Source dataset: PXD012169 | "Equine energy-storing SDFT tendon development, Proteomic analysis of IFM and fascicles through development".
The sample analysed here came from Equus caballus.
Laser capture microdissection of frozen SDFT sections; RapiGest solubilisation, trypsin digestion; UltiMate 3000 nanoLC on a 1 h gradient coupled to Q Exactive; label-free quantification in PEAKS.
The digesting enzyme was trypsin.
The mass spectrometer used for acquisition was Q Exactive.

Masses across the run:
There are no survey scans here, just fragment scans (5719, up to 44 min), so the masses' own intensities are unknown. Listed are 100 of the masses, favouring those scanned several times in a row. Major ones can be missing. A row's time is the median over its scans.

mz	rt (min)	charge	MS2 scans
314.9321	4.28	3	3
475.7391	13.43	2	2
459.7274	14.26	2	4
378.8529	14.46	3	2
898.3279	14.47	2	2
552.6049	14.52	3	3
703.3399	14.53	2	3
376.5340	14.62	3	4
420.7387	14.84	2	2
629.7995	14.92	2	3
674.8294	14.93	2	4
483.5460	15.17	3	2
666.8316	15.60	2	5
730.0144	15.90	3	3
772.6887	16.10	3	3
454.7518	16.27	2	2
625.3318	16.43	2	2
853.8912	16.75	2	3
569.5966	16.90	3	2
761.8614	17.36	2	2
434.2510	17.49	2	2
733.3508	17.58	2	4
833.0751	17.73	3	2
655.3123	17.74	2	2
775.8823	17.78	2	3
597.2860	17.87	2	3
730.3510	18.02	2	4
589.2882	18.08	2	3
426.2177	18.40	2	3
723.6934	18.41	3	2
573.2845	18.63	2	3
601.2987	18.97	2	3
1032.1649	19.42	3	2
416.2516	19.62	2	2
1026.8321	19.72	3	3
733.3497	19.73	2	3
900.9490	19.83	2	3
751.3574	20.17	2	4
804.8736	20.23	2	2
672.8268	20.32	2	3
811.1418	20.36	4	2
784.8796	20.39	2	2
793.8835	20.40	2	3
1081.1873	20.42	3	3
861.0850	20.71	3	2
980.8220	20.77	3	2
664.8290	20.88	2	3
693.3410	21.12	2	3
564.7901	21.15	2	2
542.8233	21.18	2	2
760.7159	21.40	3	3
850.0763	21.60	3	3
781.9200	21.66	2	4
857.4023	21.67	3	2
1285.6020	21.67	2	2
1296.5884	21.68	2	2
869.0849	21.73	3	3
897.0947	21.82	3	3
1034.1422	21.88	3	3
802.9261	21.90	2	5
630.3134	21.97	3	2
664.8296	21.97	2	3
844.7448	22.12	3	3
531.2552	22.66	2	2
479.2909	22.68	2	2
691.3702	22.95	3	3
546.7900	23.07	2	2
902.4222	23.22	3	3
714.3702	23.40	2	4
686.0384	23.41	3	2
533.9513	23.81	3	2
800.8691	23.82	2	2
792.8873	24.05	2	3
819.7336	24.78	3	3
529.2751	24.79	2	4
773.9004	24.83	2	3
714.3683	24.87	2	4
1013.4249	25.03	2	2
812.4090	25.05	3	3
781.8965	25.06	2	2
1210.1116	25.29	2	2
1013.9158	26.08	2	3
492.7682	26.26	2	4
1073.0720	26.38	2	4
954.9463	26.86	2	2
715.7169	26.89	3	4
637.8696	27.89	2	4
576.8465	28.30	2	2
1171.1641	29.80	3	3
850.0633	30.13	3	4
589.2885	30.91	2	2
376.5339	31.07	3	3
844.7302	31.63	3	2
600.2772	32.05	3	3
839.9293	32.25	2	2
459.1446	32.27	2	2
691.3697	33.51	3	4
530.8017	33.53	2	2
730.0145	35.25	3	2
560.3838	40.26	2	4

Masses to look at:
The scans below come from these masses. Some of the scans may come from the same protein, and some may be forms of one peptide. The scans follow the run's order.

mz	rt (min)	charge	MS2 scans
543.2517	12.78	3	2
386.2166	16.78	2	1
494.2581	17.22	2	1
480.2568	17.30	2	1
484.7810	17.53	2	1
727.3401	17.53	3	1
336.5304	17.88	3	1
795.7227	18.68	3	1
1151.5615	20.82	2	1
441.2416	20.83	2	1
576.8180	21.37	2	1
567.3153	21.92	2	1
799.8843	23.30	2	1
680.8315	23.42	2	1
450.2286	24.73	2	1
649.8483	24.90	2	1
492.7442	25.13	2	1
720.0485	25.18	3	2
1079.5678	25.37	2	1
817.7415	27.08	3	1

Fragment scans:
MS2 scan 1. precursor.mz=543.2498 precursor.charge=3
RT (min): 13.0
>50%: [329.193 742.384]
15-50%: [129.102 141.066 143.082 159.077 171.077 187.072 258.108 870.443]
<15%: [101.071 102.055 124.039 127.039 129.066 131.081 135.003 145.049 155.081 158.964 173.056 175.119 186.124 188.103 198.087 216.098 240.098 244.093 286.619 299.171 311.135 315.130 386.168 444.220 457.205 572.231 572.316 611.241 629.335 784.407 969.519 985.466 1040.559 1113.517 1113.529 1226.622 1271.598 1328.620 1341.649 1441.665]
Possible sequences:
- GEP[+15.9949]GSAGADGAP[+15.9949]GKDGPR | 90%
From: Collagen type III alpha 1 chain (COL3A1, A0A9L0T3T3)
Annotation: 101.071 [int(AG-CO)], 102.055 [E immonium], 129.066 [int(AG)], 143.082 [int(P[+15.9949]G-CO)], 155.081 [int(GP)], 159.077 [a2], 171.077 [int(P[+15.9949]G)], 173.056 [int(DG)], 175.119 [y1], 186.124 [int(GK)], 187.072 [b2], 198.087 [int(GSA-H2O)], 216.098 [int(GSA)], 240.098 [int(P[+15.9949]GS-H2O)], 244.093 [int(GAD)], 258.108 [int(P[+15.9949]GS)], 299.171 [int(P[+15.9949]GK)], 315.130 [int(AGAD)], 329.193 [y3], 386.168 [int(P[+15.9949]GSAG)], 444.220 [y4], 457.205 [int(P[+15.9949]GSAGA)], 572.231 [b7], 572.316 [y5], 629.335 [y6], 742.384 [y7], 870.443 [y9], 985.466 [y10], 1113.529 [y12], 1271.598 [y14], 1328.620 [y15], 1441.665 [y16]

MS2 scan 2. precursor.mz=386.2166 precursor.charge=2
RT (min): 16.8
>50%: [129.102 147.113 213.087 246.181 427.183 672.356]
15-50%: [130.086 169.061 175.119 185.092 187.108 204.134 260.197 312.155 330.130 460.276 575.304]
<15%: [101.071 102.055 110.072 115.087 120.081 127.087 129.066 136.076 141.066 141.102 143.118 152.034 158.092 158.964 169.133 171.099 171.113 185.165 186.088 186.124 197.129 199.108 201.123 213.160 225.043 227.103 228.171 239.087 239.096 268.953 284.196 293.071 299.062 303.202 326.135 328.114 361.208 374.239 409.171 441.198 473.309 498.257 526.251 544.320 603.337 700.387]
Possible sequences:
- VPDVDVK | 99%
From: AHNAK nucleoprotein (AHNAK, A0A3Q2HJF2)
Annotation: 129.102 [y1-H2O], 130.086 [y1-NH3], 147.113 [y1], 169.133 [a2], 197.129 [b2], 228.171 [y2-H2O], 246.181 [y2], 312.155 [b3], 330.130 [int(DVD)], 361.208 [y3], 427.183 [int(PDVD)], 460.276 [y4], 498.257 [a5], 526.251 [b5], 575.304 [y5], 672.356 [y6]

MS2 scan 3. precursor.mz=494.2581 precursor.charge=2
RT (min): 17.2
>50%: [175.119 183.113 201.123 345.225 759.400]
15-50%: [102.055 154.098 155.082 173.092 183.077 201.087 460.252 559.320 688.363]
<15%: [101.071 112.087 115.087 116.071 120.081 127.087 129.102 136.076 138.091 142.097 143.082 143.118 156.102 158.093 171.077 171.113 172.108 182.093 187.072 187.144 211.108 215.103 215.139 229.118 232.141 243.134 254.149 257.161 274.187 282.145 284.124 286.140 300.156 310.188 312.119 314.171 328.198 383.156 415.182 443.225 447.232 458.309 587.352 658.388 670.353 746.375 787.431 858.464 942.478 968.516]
Possible sequences:
- EVAEVDAVR | 99%
From: Plectin (PLEC, A0A9L0RSR0)
Annotation: 102.055 [a1], 112.087 [R-NH3 immonium], 143.118 [int(VA-CO)], 158.093 [y1-NH3], 171.113 [int(VA)], 173.092 [int(AE-CO)], 175.119 [y1], 183.077 [int(AE-H2O)], 187.072 [int(DA)], 201.087 [int(AE)], 201.123 [a2], 211.108 [b2-H2O], 215.103 [int(VD)], 229.118 [b2], 257.161 [y2-NH3], 274.187 [y2], 282.145 [b3-H2O], 286.140 [int(VDA)], 300.156 [b3], 328.198 [y3-NH3], 345.225 [y3], 415.182 [int(AEVD)], 443.225 [y4-NH3], 460.252 [y4], 559.320 [y5], 670.353 [y6-H2O], 688.363 [y6], 759.400 [y7], 858.464 [y8]

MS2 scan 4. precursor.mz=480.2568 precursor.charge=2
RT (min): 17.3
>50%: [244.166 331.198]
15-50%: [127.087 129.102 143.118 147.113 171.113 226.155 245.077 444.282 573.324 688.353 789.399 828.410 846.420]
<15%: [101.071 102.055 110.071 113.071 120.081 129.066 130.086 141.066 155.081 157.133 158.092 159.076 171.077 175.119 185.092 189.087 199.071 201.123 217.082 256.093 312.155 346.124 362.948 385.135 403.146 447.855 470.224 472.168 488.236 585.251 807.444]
Possible sequences:
- LGTDEISPK | 99%
From: Unconventional myosin-Ic (MYO1C, A0A9L0TIM7)
Annotation: 102.055 [E immonium], 129.102 [y1-H2O], 130.086 [y1-NH3], 141.066 [int(GT-H2O)], 143.118 [a2], 147.113 [y1], 159.076 [int(GT)], 171.113 [b2], 185.092 [int(SP)], 189.087 [int(TD-CO)], 199.071 [int(TD-H2O)], 201.123 [int(IS)], 217.082 [int(TD)], 226.155 [y2-H2O], 244.166 [y2], 245.077 [int(DE)], 331.198 [y3], 346.124 [int(TDE)], 403.146 [int(GTDE)], 444.282 [y4], 573.324 [y5], 688.353 [y6], 789.399 [y7], 828.410 [y8-H2O], 846.420 [y8]

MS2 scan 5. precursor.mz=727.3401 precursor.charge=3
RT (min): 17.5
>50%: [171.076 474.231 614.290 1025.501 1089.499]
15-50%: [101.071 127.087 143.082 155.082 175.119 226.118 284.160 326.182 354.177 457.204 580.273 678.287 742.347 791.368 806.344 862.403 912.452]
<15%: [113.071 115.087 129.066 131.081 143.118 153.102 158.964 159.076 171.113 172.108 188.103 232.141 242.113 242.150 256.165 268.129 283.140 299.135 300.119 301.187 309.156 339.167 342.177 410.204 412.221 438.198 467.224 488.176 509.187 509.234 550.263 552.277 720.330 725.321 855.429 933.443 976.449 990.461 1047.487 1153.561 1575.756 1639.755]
Possible sequences:
- GPAGAP[+15.9949]GPP[+15.9949]GAAGTP[+15.9949]GLQGM[+15.9949]P[+15.9949]GER | 65%
- GPAGAPGP[+15.9949]P[+15.9949]GAAGTP[+15.9949]GLQGM[+15.9949]P[+15.9949]GER | 5%
These differ only in where the modification sits.
From: Collagen type III alpha 1 chain (COL3A1, A0A9L0T3T3), if the peptide is right
Annotation under the best match: 101.071 [Q immonium], 127.087 [a2], 155.082 [b2], 175.119 [y1], 226.118 [b3], 242.113 [int(GAP[+15.9949])], 268.129 [int(P[+15.9949]GP)], 283.140 [b4], 284.160 [int(P[+15.9949]GL)], 299.135 [int(GAP[+15.9949]G)], 300.119 [int(P[+15.9949]GE)], 326.182 [a5], 339.167 [int(AP[+15.9949]GP)], 354.177 [b5], 410.204 [int(PAGAP[+15.9949])], 412.221 [int(P[+15.9949]GLQ)], 438.198 [int(P[+15.9949]GPP[+15.9949]G)], 457.204 [y4-NH3], 467.224 [b6], 474.231 [y4], 509.234 [int(P[+15.9949]GPP[+15.9949]GA)], 614.290 [y6-CH4SO], 678.287 [y6], 742.347 [y7-CH4SO], 791.368 [b10], 806.344 [y7], 855.429 [y8-CH4SO], 862.403 [b11], 912.452 [y9-CH4SO], 933.443 [b12], 976.449 [y9], 990.461 [b13], 1025.501 [y10-CH4SO], 1089.499 [y10]

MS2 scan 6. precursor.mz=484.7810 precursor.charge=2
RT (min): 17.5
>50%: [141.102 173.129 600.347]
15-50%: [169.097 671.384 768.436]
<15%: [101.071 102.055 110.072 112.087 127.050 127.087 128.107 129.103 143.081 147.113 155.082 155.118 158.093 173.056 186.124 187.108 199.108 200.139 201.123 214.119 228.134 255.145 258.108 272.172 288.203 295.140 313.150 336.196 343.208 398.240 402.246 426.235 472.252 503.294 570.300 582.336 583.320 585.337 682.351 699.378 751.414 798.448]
Possible sequences:
- TVPAPTNLR | 99%
From: Collagen alpha-1(XII) chain (COL12A1, A0A3Q2HPX3)
Annotation: 112.087 [R-NH3 immonium], 141.102 [int(PA-CO)], 158.093 [y1-NH3], 169.097 [int(PA)], 173.129 [a2], 199.108 [int(PT)], 200.139 [int(NL-CO)], 201.123 [b2], 228.134 [int(NL)], 288.203 [y2], 295.140 [int(PTN-H2O)], 313.150 [int(PTN)], 336.196 [y6²⁺], 402.246 [y3], 426.235 [int(PTNL)], 503.294 [y4], 582.336 [y5-H2O], 583.320 [y5-NH3], 600.347 [y5], 671.384 [y6], 751.414 [y7-NH3], 768.436 [y7]

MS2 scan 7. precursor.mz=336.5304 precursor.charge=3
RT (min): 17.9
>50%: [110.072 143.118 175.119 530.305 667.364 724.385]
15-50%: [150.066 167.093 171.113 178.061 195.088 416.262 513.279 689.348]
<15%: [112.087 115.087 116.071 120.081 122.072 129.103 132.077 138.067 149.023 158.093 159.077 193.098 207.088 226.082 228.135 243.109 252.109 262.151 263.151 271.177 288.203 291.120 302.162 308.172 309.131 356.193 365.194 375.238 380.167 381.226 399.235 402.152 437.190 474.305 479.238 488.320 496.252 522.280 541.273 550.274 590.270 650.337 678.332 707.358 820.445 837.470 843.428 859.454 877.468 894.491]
Possible sequences:
- LGLGHNQIR | 99%
From: Biglycan (BGN, O46403)
Annotation: 110.072 [H immonium], 112.087 [R-NH3 immonium], 143.118 [a2], 158.093 [y1-NH3], 167.093 [int(GH-CO)], 171.113 [b2], 175.119 [y1], 195.088 [int(GH)], 228.135 [int(GLG)], 243.109 [int(NQ)], 252.109 [int(HN)], 271.177 [y2-NH3], 288.203 [y2], 308.172 [int(LGH)], 309.131 [int(GHN)], 356.193 [int(NQI)], 365.194 [int(GLGH)], 380.167 [int(HNQ)], 399.235 [y3-NH3], 416.262 [y3], 437.190 [int(GHNQ)], 513.279 [y4-NH3], 530.305 [y4], 650.337 [y5-NH3], 667.364 [y5], 707.358 [y6-NH3], 724.385 [y6], 820.445 [y7-NH3], 837.470 [y7], 877.468 [y8-NH3], 894.491 [y8]

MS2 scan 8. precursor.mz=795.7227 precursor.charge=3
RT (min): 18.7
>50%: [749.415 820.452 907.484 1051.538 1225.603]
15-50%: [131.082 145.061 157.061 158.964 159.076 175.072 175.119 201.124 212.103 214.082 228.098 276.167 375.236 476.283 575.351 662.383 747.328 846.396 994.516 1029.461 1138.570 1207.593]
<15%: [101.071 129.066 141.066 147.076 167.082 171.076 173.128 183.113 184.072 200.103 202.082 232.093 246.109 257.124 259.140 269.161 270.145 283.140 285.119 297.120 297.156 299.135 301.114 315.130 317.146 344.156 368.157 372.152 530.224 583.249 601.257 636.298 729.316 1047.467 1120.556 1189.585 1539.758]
Possible sequences:
- ASASSSGAQVGGSISSGSSASSVTVTR | 99%
From: Prelamin-A/C (LMNA, A0A9L0R6R8)
Annotation: 101.071 [Q immonium], 129.066 [int(GA)], 131.082 [a2], 141.066 [b2-H2O], 145.061 [int(SG)], 147.076 [int(SS-CO)], 157.061 [int(SS-H2O)], 159.076 [b2], 173.128 [int(SI-CO)], 175.072 [int(SS)], 175.119 [y1], 183.113 [int(SI-H2O)], 184.072 [int(GGS-H2O)], 200.103 [int(AQ)], 201.124 [int(SI)], 202.082 [int(GGS)], 212.103 [b3-H2O], 214.082 [int(SSG-H2O)], 228.098 [int(SAS-H2O)], 232.093 [int(SSG)], 246.109 [int(SAS)], 257.124 [int(GAQ)], 259.140 [y2-NH3], 276.167 [y2], 299.135 [b4-H2O], 317.146 [b4], 344.156 [int(SGAQ)], 375.236 [y3], 476.283 [y4], 530.224 [b7-H2O], 575.351 [y5], 601.257 [b8-H2O], 662.383 [y6], 729.316 [b9-H2O], 747.328 [b9], 749.415 [y7], 820.452 [y8], 846.396 [b10], 907.484 [y9], 994.516 [y10], 1029.461 [b13-H2O], 1047.467 [b13], 1051.538 [y11], 1120.556 [y12-H2O], 1138.570 [y12], 1207.593 [y13-H2O], 1225.603 [y13], 1539.758 [y17]

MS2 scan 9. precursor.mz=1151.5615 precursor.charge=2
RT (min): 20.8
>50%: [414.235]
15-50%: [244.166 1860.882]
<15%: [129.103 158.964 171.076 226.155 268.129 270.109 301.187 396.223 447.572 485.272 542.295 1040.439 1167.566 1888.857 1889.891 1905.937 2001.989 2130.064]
Possible sequences:
- AGMP[+15.9949]GPPGPVGPKGENGSVGEP[+15.9949]GPK | 15%
- AGMPGPP[+15.9949]GPVGPKGENGSVGEP[+15.9949]GPK | 15%
These differ only in where the modification sits.
From: Surfactant protein D (SFTPD, A0A9L0SW71), if the peptide is right
Annotation under the best match: 129.103 [y1-H2O], 171.076 [int(P[+15.9949]G)], 226.155 [y2-H2O], 244.166 [y2], 268.129 [int(P[+15.9949]GP)], 301.187 [y3], 396.223 [y4-H2O], 414.235 [y4], 1860.882 [a21], 1888.857 [b21]

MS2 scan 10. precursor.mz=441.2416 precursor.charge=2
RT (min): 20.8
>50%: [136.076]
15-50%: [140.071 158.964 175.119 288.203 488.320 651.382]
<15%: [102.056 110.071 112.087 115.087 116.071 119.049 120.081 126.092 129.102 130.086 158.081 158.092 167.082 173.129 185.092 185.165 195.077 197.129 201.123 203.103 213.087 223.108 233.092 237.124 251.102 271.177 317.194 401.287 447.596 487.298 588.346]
Possible sequences:
- ETYSLLR | 98%
From: Plectin (PLEC, A0A9L0RSR0)
Annotation: 102.056 [a1], 112.087 [R-NH3 immonium], 136.076 [Y immonium], 158.092 [y1-NH3], 173.129 [int(SL-CO)], 175.119 [y1], 201.123 [int(SL)], 203.103 [a2], 213.087 [b2-H2O], 223.108 [int(YS-CO)], 233.092 [int(YS-H2O)], 251.102 [int(YS)], 271.177 [y2-NH3], 288.203 [y2], 317.194 [y5-H2O²⁺], 401.287 [y3], 488.320 [y4], 651.382 [y5]

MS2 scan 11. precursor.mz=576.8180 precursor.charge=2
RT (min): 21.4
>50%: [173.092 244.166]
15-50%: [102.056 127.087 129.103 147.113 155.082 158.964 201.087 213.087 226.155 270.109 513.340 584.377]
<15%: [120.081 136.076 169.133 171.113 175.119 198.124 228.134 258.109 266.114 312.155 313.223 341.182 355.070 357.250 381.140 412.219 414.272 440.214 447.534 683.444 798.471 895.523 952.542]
Possible sequences:
- AEGPDVAVGLPK | 99%
From: AHNAK nucleoprotein (AHNAK, A0A3Q2HJF2)
Annotation: 102.056 [E immonium], 127.087 [int(GP-CO)], 129.103 [y1-H2O], 147.113 [y1], 155.082 [int(GP)], 171.113 [int(VA)], 173.092 [a2], 201.087 [b2], 213.087 [int(PD)], 226.155 [y2-H2O], 228.134 [int(AVG)], 244.166 [y2], 258.109 [b3], 270.109 [int(GPD)], 312.155 [int(PDV)], 357.250 [y3], 414.272 [y4], 513.340 [y5], 584.377 [y6], 683.444 [y7], 798.471 [y8], 895.523 [y9], 952.542 [y10]

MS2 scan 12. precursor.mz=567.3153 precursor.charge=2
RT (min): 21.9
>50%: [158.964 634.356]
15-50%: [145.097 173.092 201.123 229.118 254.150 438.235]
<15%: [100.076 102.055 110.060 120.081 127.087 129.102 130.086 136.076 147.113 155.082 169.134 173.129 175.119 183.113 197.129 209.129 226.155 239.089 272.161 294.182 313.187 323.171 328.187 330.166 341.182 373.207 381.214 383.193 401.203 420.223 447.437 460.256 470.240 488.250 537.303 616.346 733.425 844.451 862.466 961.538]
Possible sequences:
- ATVEVPVGSFK | 99%
From: Plectin (PLEC, A0A9L0RSR0)
Annotation: 102.055 [E immonium], 120.081 [F immonium], 129.102 [y1-H2O], 130.086 [y1-NH3], 145.097 [a2], 147.113 [y1], 155.082 [b2-H2O], 169.134 [int(VP-CO)], 173.092 [b2], 173.129 [int(TV-CO)], 183.113 [int(TV-H2O)], 197.129 [int(VP)], 201.123 [int(TV)], 229.118 [int(VE)], 254.150 [b3-H2O], 272.161 [b3], 294.182 [y2], 328.187 [int(VEV)], 330.166 [int(TVE)], 341.182 [int(PVGS)], 373.207 [a4], 381.214 [y3], 383.193 [b4-H2O], 401.203 [b4], 420.223 [y4-H2O], 438.235 [y4], 488.250 [int(PVGSF)], 537.303 [y5], 616.346 [y6-H2O], 634.356 [y6], 733.425 [y7], 844.451 [y8-H2O], 862.466 [y8], 961.538 [y9]

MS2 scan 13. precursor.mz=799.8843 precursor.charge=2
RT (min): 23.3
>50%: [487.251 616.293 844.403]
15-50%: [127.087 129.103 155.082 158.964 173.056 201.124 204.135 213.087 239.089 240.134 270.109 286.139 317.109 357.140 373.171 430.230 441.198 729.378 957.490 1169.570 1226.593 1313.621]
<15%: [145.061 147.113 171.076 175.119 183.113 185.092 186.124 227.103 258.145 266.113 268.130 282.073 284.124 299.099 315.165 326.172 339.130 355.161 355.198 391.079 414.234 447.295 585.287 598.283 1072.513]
Possible sequences:
- GDISGPDIDIEGPEGK | 99%
From: AHNAK nucleoprotein (AHNAK, A0A3Q2HJF2)
Annotation: 127.087 [int(GP-CO)], 129.103 [y1-H2O], 145.061 [a2], 147.113 [y1], 155.082 [int(GP)], 173.056 [b2], 183.113 [int(IS-H2O)], 185.092 [int(PD-CO)], 186.124 [y2-H2O], 201.124 [int(IS)], 204.135 [y2], 213.087 [int(PD)], 227.103 [int(PE)], 258.145 [a3], 266.113 [int(EGP-H2O)], 268.130 [b3-H2O], 270.109 [int(GPD)], 284.124 [int(EGP)], 286.139 [b3], 315.165 [y3-H2O], 326.172 [int(PDI)], 355.161 [b4-H2O], 355.198 [int(ISGP)], 357.140 [int(SGPD)], 373.171 [b4], 430.230 [y4], 441.198 [int(PDID)], 487.251 [y5], 585.287 [y11²⁺], 598.283 [y6-H2O], 616.293 [y6], 729.378 [y7], 844.403 [y8], 957.490 [y9], 1072.513 [y10], 1169.570 [y11], 1226.593 [y12], 1313.621 [y13]

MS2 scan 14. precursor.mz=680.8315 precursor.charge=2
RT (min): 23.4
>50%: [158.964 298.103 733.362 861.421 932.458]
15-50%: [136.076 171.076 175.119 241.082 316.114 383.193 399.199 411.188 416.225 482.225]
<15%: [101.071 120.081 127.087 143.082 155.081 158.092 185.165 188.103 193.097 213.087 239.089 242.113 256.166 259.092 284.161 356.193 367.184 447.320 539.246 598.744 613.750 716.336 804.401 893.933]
Possible sequences: unknown

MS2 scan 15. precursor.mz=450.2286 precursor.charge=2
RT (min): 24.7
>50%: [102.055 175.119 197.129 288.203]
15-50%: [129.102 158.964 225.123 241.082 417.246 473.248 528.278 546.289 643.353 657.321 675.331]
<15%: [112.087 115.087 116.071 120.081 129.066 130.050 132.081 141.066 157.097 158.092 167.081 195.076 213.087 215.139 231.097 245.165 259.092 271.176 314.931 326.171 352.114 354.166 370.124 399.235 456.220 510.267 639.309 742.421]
Possible sequences:
- [-17.0265]-QLEEELR | 99%
From: Tropomyosin alpha-4 chain (TPM2, F7A281)
Annotation: 102.055 [E immonium], 112.087 [R-NH3 immonium], 158.092 [y1-NH3], 175.119 [y1], 197.129 [a2], 225.123 [b2], 231.097 [int(EE-CO)], 241.082 [int(EE-H2O)], 259.092 [int(EE)], 271.176 [y2-NH3], 288.203 [y2], 326.171 [a3], 354.166 [b3], 399.235 [y3-H2O], 417.246 [y3], 528.278 [y4-H2O], 546.289 [y4], 657.321 [y5-H2O], 675.331 [y5]

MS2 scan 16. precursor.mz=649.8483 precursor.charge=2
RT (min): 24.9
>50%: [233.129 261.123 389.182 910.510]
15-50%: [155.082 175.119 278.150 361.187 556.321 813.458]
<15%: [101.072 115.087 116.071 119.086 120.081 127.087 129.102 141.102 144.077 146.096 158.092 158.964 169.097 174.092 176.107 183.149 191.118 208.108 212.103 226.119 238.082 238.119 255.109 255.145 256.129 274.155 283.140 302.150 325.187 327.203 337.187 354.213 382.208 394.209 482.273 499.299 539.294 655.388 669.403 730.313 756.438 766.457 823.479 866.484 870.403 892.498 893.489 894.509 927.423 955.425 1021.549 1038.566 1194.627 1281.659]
Possible sequences:
- M[+15.9949]LQPVPKQEGR | 98%
From: Snf2 related CREBBP activator protein (SRCAP, F7ALS5)
Annotation: 101.072 [Q immonium], 158.092 [y1-NH3], 175.119 [y1], 226.119 [int(QP)], 233.129 [a2], 261.123 [b2], 325.187 [b3-CH4SO], 354.213 [int(PKQ)], 361.187 [y3], 389.182 [b3], 813.458 [y7], 892.498 [y8-H2O], 893.489 [y8-NH3], 910.510 [y8], 1021.549 [y9-NH3], 1038.566 [y9]
Probable second peptide in the scan: SGDRGEAGPAGPAGPIGPVGAR [z=3] - 499.299 [y5], 556.321 [y6], 669.403 [y7], 730.313 [b8], 766.457 [y8], 823.479 [y9], 894.509 [y10], 955.425 [b11]

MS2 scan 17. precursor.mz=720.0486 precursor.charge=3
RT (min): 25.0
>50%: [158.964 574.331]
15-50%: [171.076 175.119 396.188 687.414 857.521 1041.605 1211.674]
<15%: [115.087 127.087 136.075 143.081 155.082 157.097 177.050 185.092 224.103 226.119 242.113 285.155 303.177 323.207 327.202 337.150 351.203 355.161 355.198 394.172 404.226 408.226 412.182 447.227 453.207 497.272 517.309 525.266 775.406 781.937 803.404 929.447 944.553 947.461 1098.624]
Possible sequences:
- GSPGPQGPP[+15.9949]GVP[+15.9949]GPSGLIGITGAR | 40%
- GSP[+15.9949]GPQGPPGVP[+15.9949]GPSGLIGITGAR | 20%
- GSPGP[+15.9949]QGPPGVP[+15.9949]GPSGLIGITGAR | 10%
These differ only in where the modification sits.
From: Collagen type III alpha 1 chain (COL3A1, A0A9L0T3T3), if the peptide is right
Annotation under the best match: 127.087 [int(PG-CO)], 143.081 [int(P[+15.9949]G-CO)], 155.082 [int(PG)], 157.097 [int(GV)], 171.076 [int(P[+15.9949]G)], 175.119 [y1], 185.092 [int(SP)], 224.103 [b3-H2O], 226.119 [int(PQ)], 242.113 [b3], 303.177 [y3], 355.161 [int(P[+15.9949]GPS)], 355.198 [int(PSGL)], 396.188 [b5], 404.226 [y4], 412.182 [int(P[+15.9949]GPSG)], 517.309 [y5], 525.266 [int(P[+15.9949]GPSGL)], 574.331 [y6], 687.414 [y7], 857.521 [y9], 929.447 [b11-H2O], 944.553 [y10], 947.461 [b11], 1041.605 [y11], 1098.624 [y12], 1211.674 [y13]

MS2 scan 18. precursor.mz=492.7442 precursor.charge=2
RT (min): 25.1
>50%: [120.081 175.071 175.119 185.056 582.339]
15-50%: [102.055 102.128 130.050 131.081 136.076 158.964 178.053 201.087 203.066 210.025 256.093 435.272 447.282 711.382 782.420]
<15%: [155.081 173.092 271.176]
Possible sequences:
- DSAEFFIR | 99%
From: Collagen alpha-1(XV) chain (COL15A1, F6Q947)
Annotation: 102.055 [E immonium], 120.081 [F immonium], 173.092 [int(AE-CO)], 175.071 [a2], 175.119 [y1], 185.056 [b2-H2O], 201.087 [int(AE)], 203.066 [b2], 256.093 [b3-H2O], 271.176 [y2-NH3], 435.272 [y3], 582.339 [y4], 711.382 [y5], 782.420 [y6]

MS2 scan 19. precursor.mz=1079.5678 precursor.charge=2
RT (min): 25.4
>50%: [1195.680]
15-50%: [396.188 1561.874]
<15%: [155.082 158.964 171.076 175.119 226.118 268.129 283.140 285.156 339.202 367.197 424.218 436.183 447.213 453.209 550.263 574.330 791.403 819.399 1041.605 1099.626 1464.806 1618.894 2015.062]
Possible sequences:
- GSP[+15.9949]GPQGPP[+15.9949]GVPGPSGLIGITGAR | 30%
From: Collagen type III alpha 1 chain (COL3A1, A0A9L0T3T3), if the peptide is right
Annotation: 155.082 [int(GP)], 171.076 [int(P[+15.9949]G)], 175.119 [y1], 226.118 [int(PQ)], 268.129 [int(P[+15.9949]GP)], 283.140 [int(GPQ)], 367.197 [int(PP[+15.9949]GV)], 396.188 [int(P[+15.9949]GPQ)], 424.218 [int(P[+15.9949]GVPG)], 453.209 [int(P[+15.9949]GPQG)], 550.263 [int(P[+15.9949]GPQGP)], 574.330 [y6], 1041.605 [y11], 1195.680 [y13], 1464.806 [y16], 1561.874 [y17], 1618.894 [y18]

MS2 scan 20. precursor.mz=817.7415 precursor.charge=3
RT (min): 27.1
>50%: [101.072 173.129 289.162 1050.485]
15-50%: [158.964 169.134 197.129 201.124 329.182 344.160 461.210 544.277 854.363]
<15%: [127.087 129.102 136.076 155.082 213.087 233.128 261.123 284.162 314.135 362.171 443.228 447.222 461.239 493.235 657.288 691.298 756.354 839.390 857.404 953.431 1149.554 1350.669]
Possible sequences:
- SLQPDTPYTVTVVPVYTEGDGGR | 90%
From: Collagen alpha-1(XII) chain (COL12A1, A0A3Q2HPX3)
Annotation: 101.072 [Q immonium], 136.076 [Y immonium], 169.134 [int(VP-CO)], 173.129 [a2], 197.129 [int(VP)], 201.124 [b2], 213.087 [int(PD)], 233.128 [int(PY-CO)], 261.123 [int(PY)], 289.162 [y3], 314.135 [int(PDT)], 329.182 [b3], 344.160 [int(TPY-H2O)], 362.171 [int(TPY)], 461.210 [y5], 461.239 [int(PYTV)], 691.298 [y7], 854.363 [y8], 953.431 [y9], 1050.485 [y10], 1149.554 [y11]

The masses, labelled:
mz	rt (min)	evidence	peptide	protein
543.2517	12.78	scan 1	GEP[+15.9949]GSAGADGAP[+15.9949]GKDGPR	COL3A1
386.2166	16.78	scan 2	VPDVDVK	AHNAK
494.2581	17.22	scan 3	EVAEVDAVR	PLEC
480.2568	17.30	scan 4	LGTDEISPK	MYO1C
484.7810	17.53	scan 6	TVPAPTNLR	COL12A1
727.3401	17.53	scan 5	GPAGAP[+15.9949]GPP[+15.9949]GAAGTP[+15.9949]GLQGM[+15.9949]P[+15.9949]GER (uncertain)	COL3A1, if the peptide is right
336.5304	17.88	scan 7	LGLGHNQIR	BGN
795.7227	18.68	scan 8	ASASSSGAQVGGSISSGSSASSVTVTR	LMNA
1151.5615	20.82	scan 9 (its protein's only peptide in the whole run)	AGMP[+15.9949]GPPGPVGPKGENGSVGEP[+15.9949]GPK (only a guess)	SFTPD, if the peptide is right (rests on one peptide)
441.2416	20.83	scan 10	ETYSLLR	PLEC
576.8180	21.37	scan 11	AEGPDVAVGLPK	AHNAK
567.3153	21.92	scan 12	ATVEVPVGSFK	PLEC
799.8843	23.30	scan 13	GDISGPDIDIEGPEGK	AHNAK
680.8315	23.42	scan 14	no label	-
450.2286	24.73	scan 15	[-17.0265]-QLEEELR	TPM2
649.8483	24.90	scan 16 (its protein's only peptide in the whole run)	M[+15.9949]LQPVPKQEGR	SRCAP (rests on one peptide)
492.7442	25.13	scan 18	DSAEFFIR	COL15A1
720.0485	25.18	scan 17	GSPGPQGPP[+15.9949]GVP[+15.9949]GPSGLIGITGAR (only a guess)	COL3A1, if the peptide is right
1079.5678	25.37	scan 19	GSP[+15.9949]GPQGPP[+15.9949]GVPGPSGLIGITGAR (only a guess)	COL3A1, if the peptide is right
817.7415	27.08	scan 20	SLQPDTPYTVTVVPVYTEGDGGR	COL12A1

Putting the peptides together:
- Scans 2, 11 and 13: 3 peptides of AHNAK nucleoprotein (AHNAK, A0A3Q2HJF2). These scans cover residues 1098-1104, 2416-2431 and 3478-3489 of its 5885 residues.
- Scans 3, 10 and 12: 3 peptides of Plectin (PLEC, A0A9L0RSR0). These scans cover residues 3239-3247, 3467-3477 and 3891-3897 of its 4777 residues.
- Scans 6 and 20: 2 peptides of Collagen alpha-1(XII) chain (COL12A1, A0A3Q2HPX3). These scans cover residues 1654-1662 and 1904-1926 of its 3120 residues.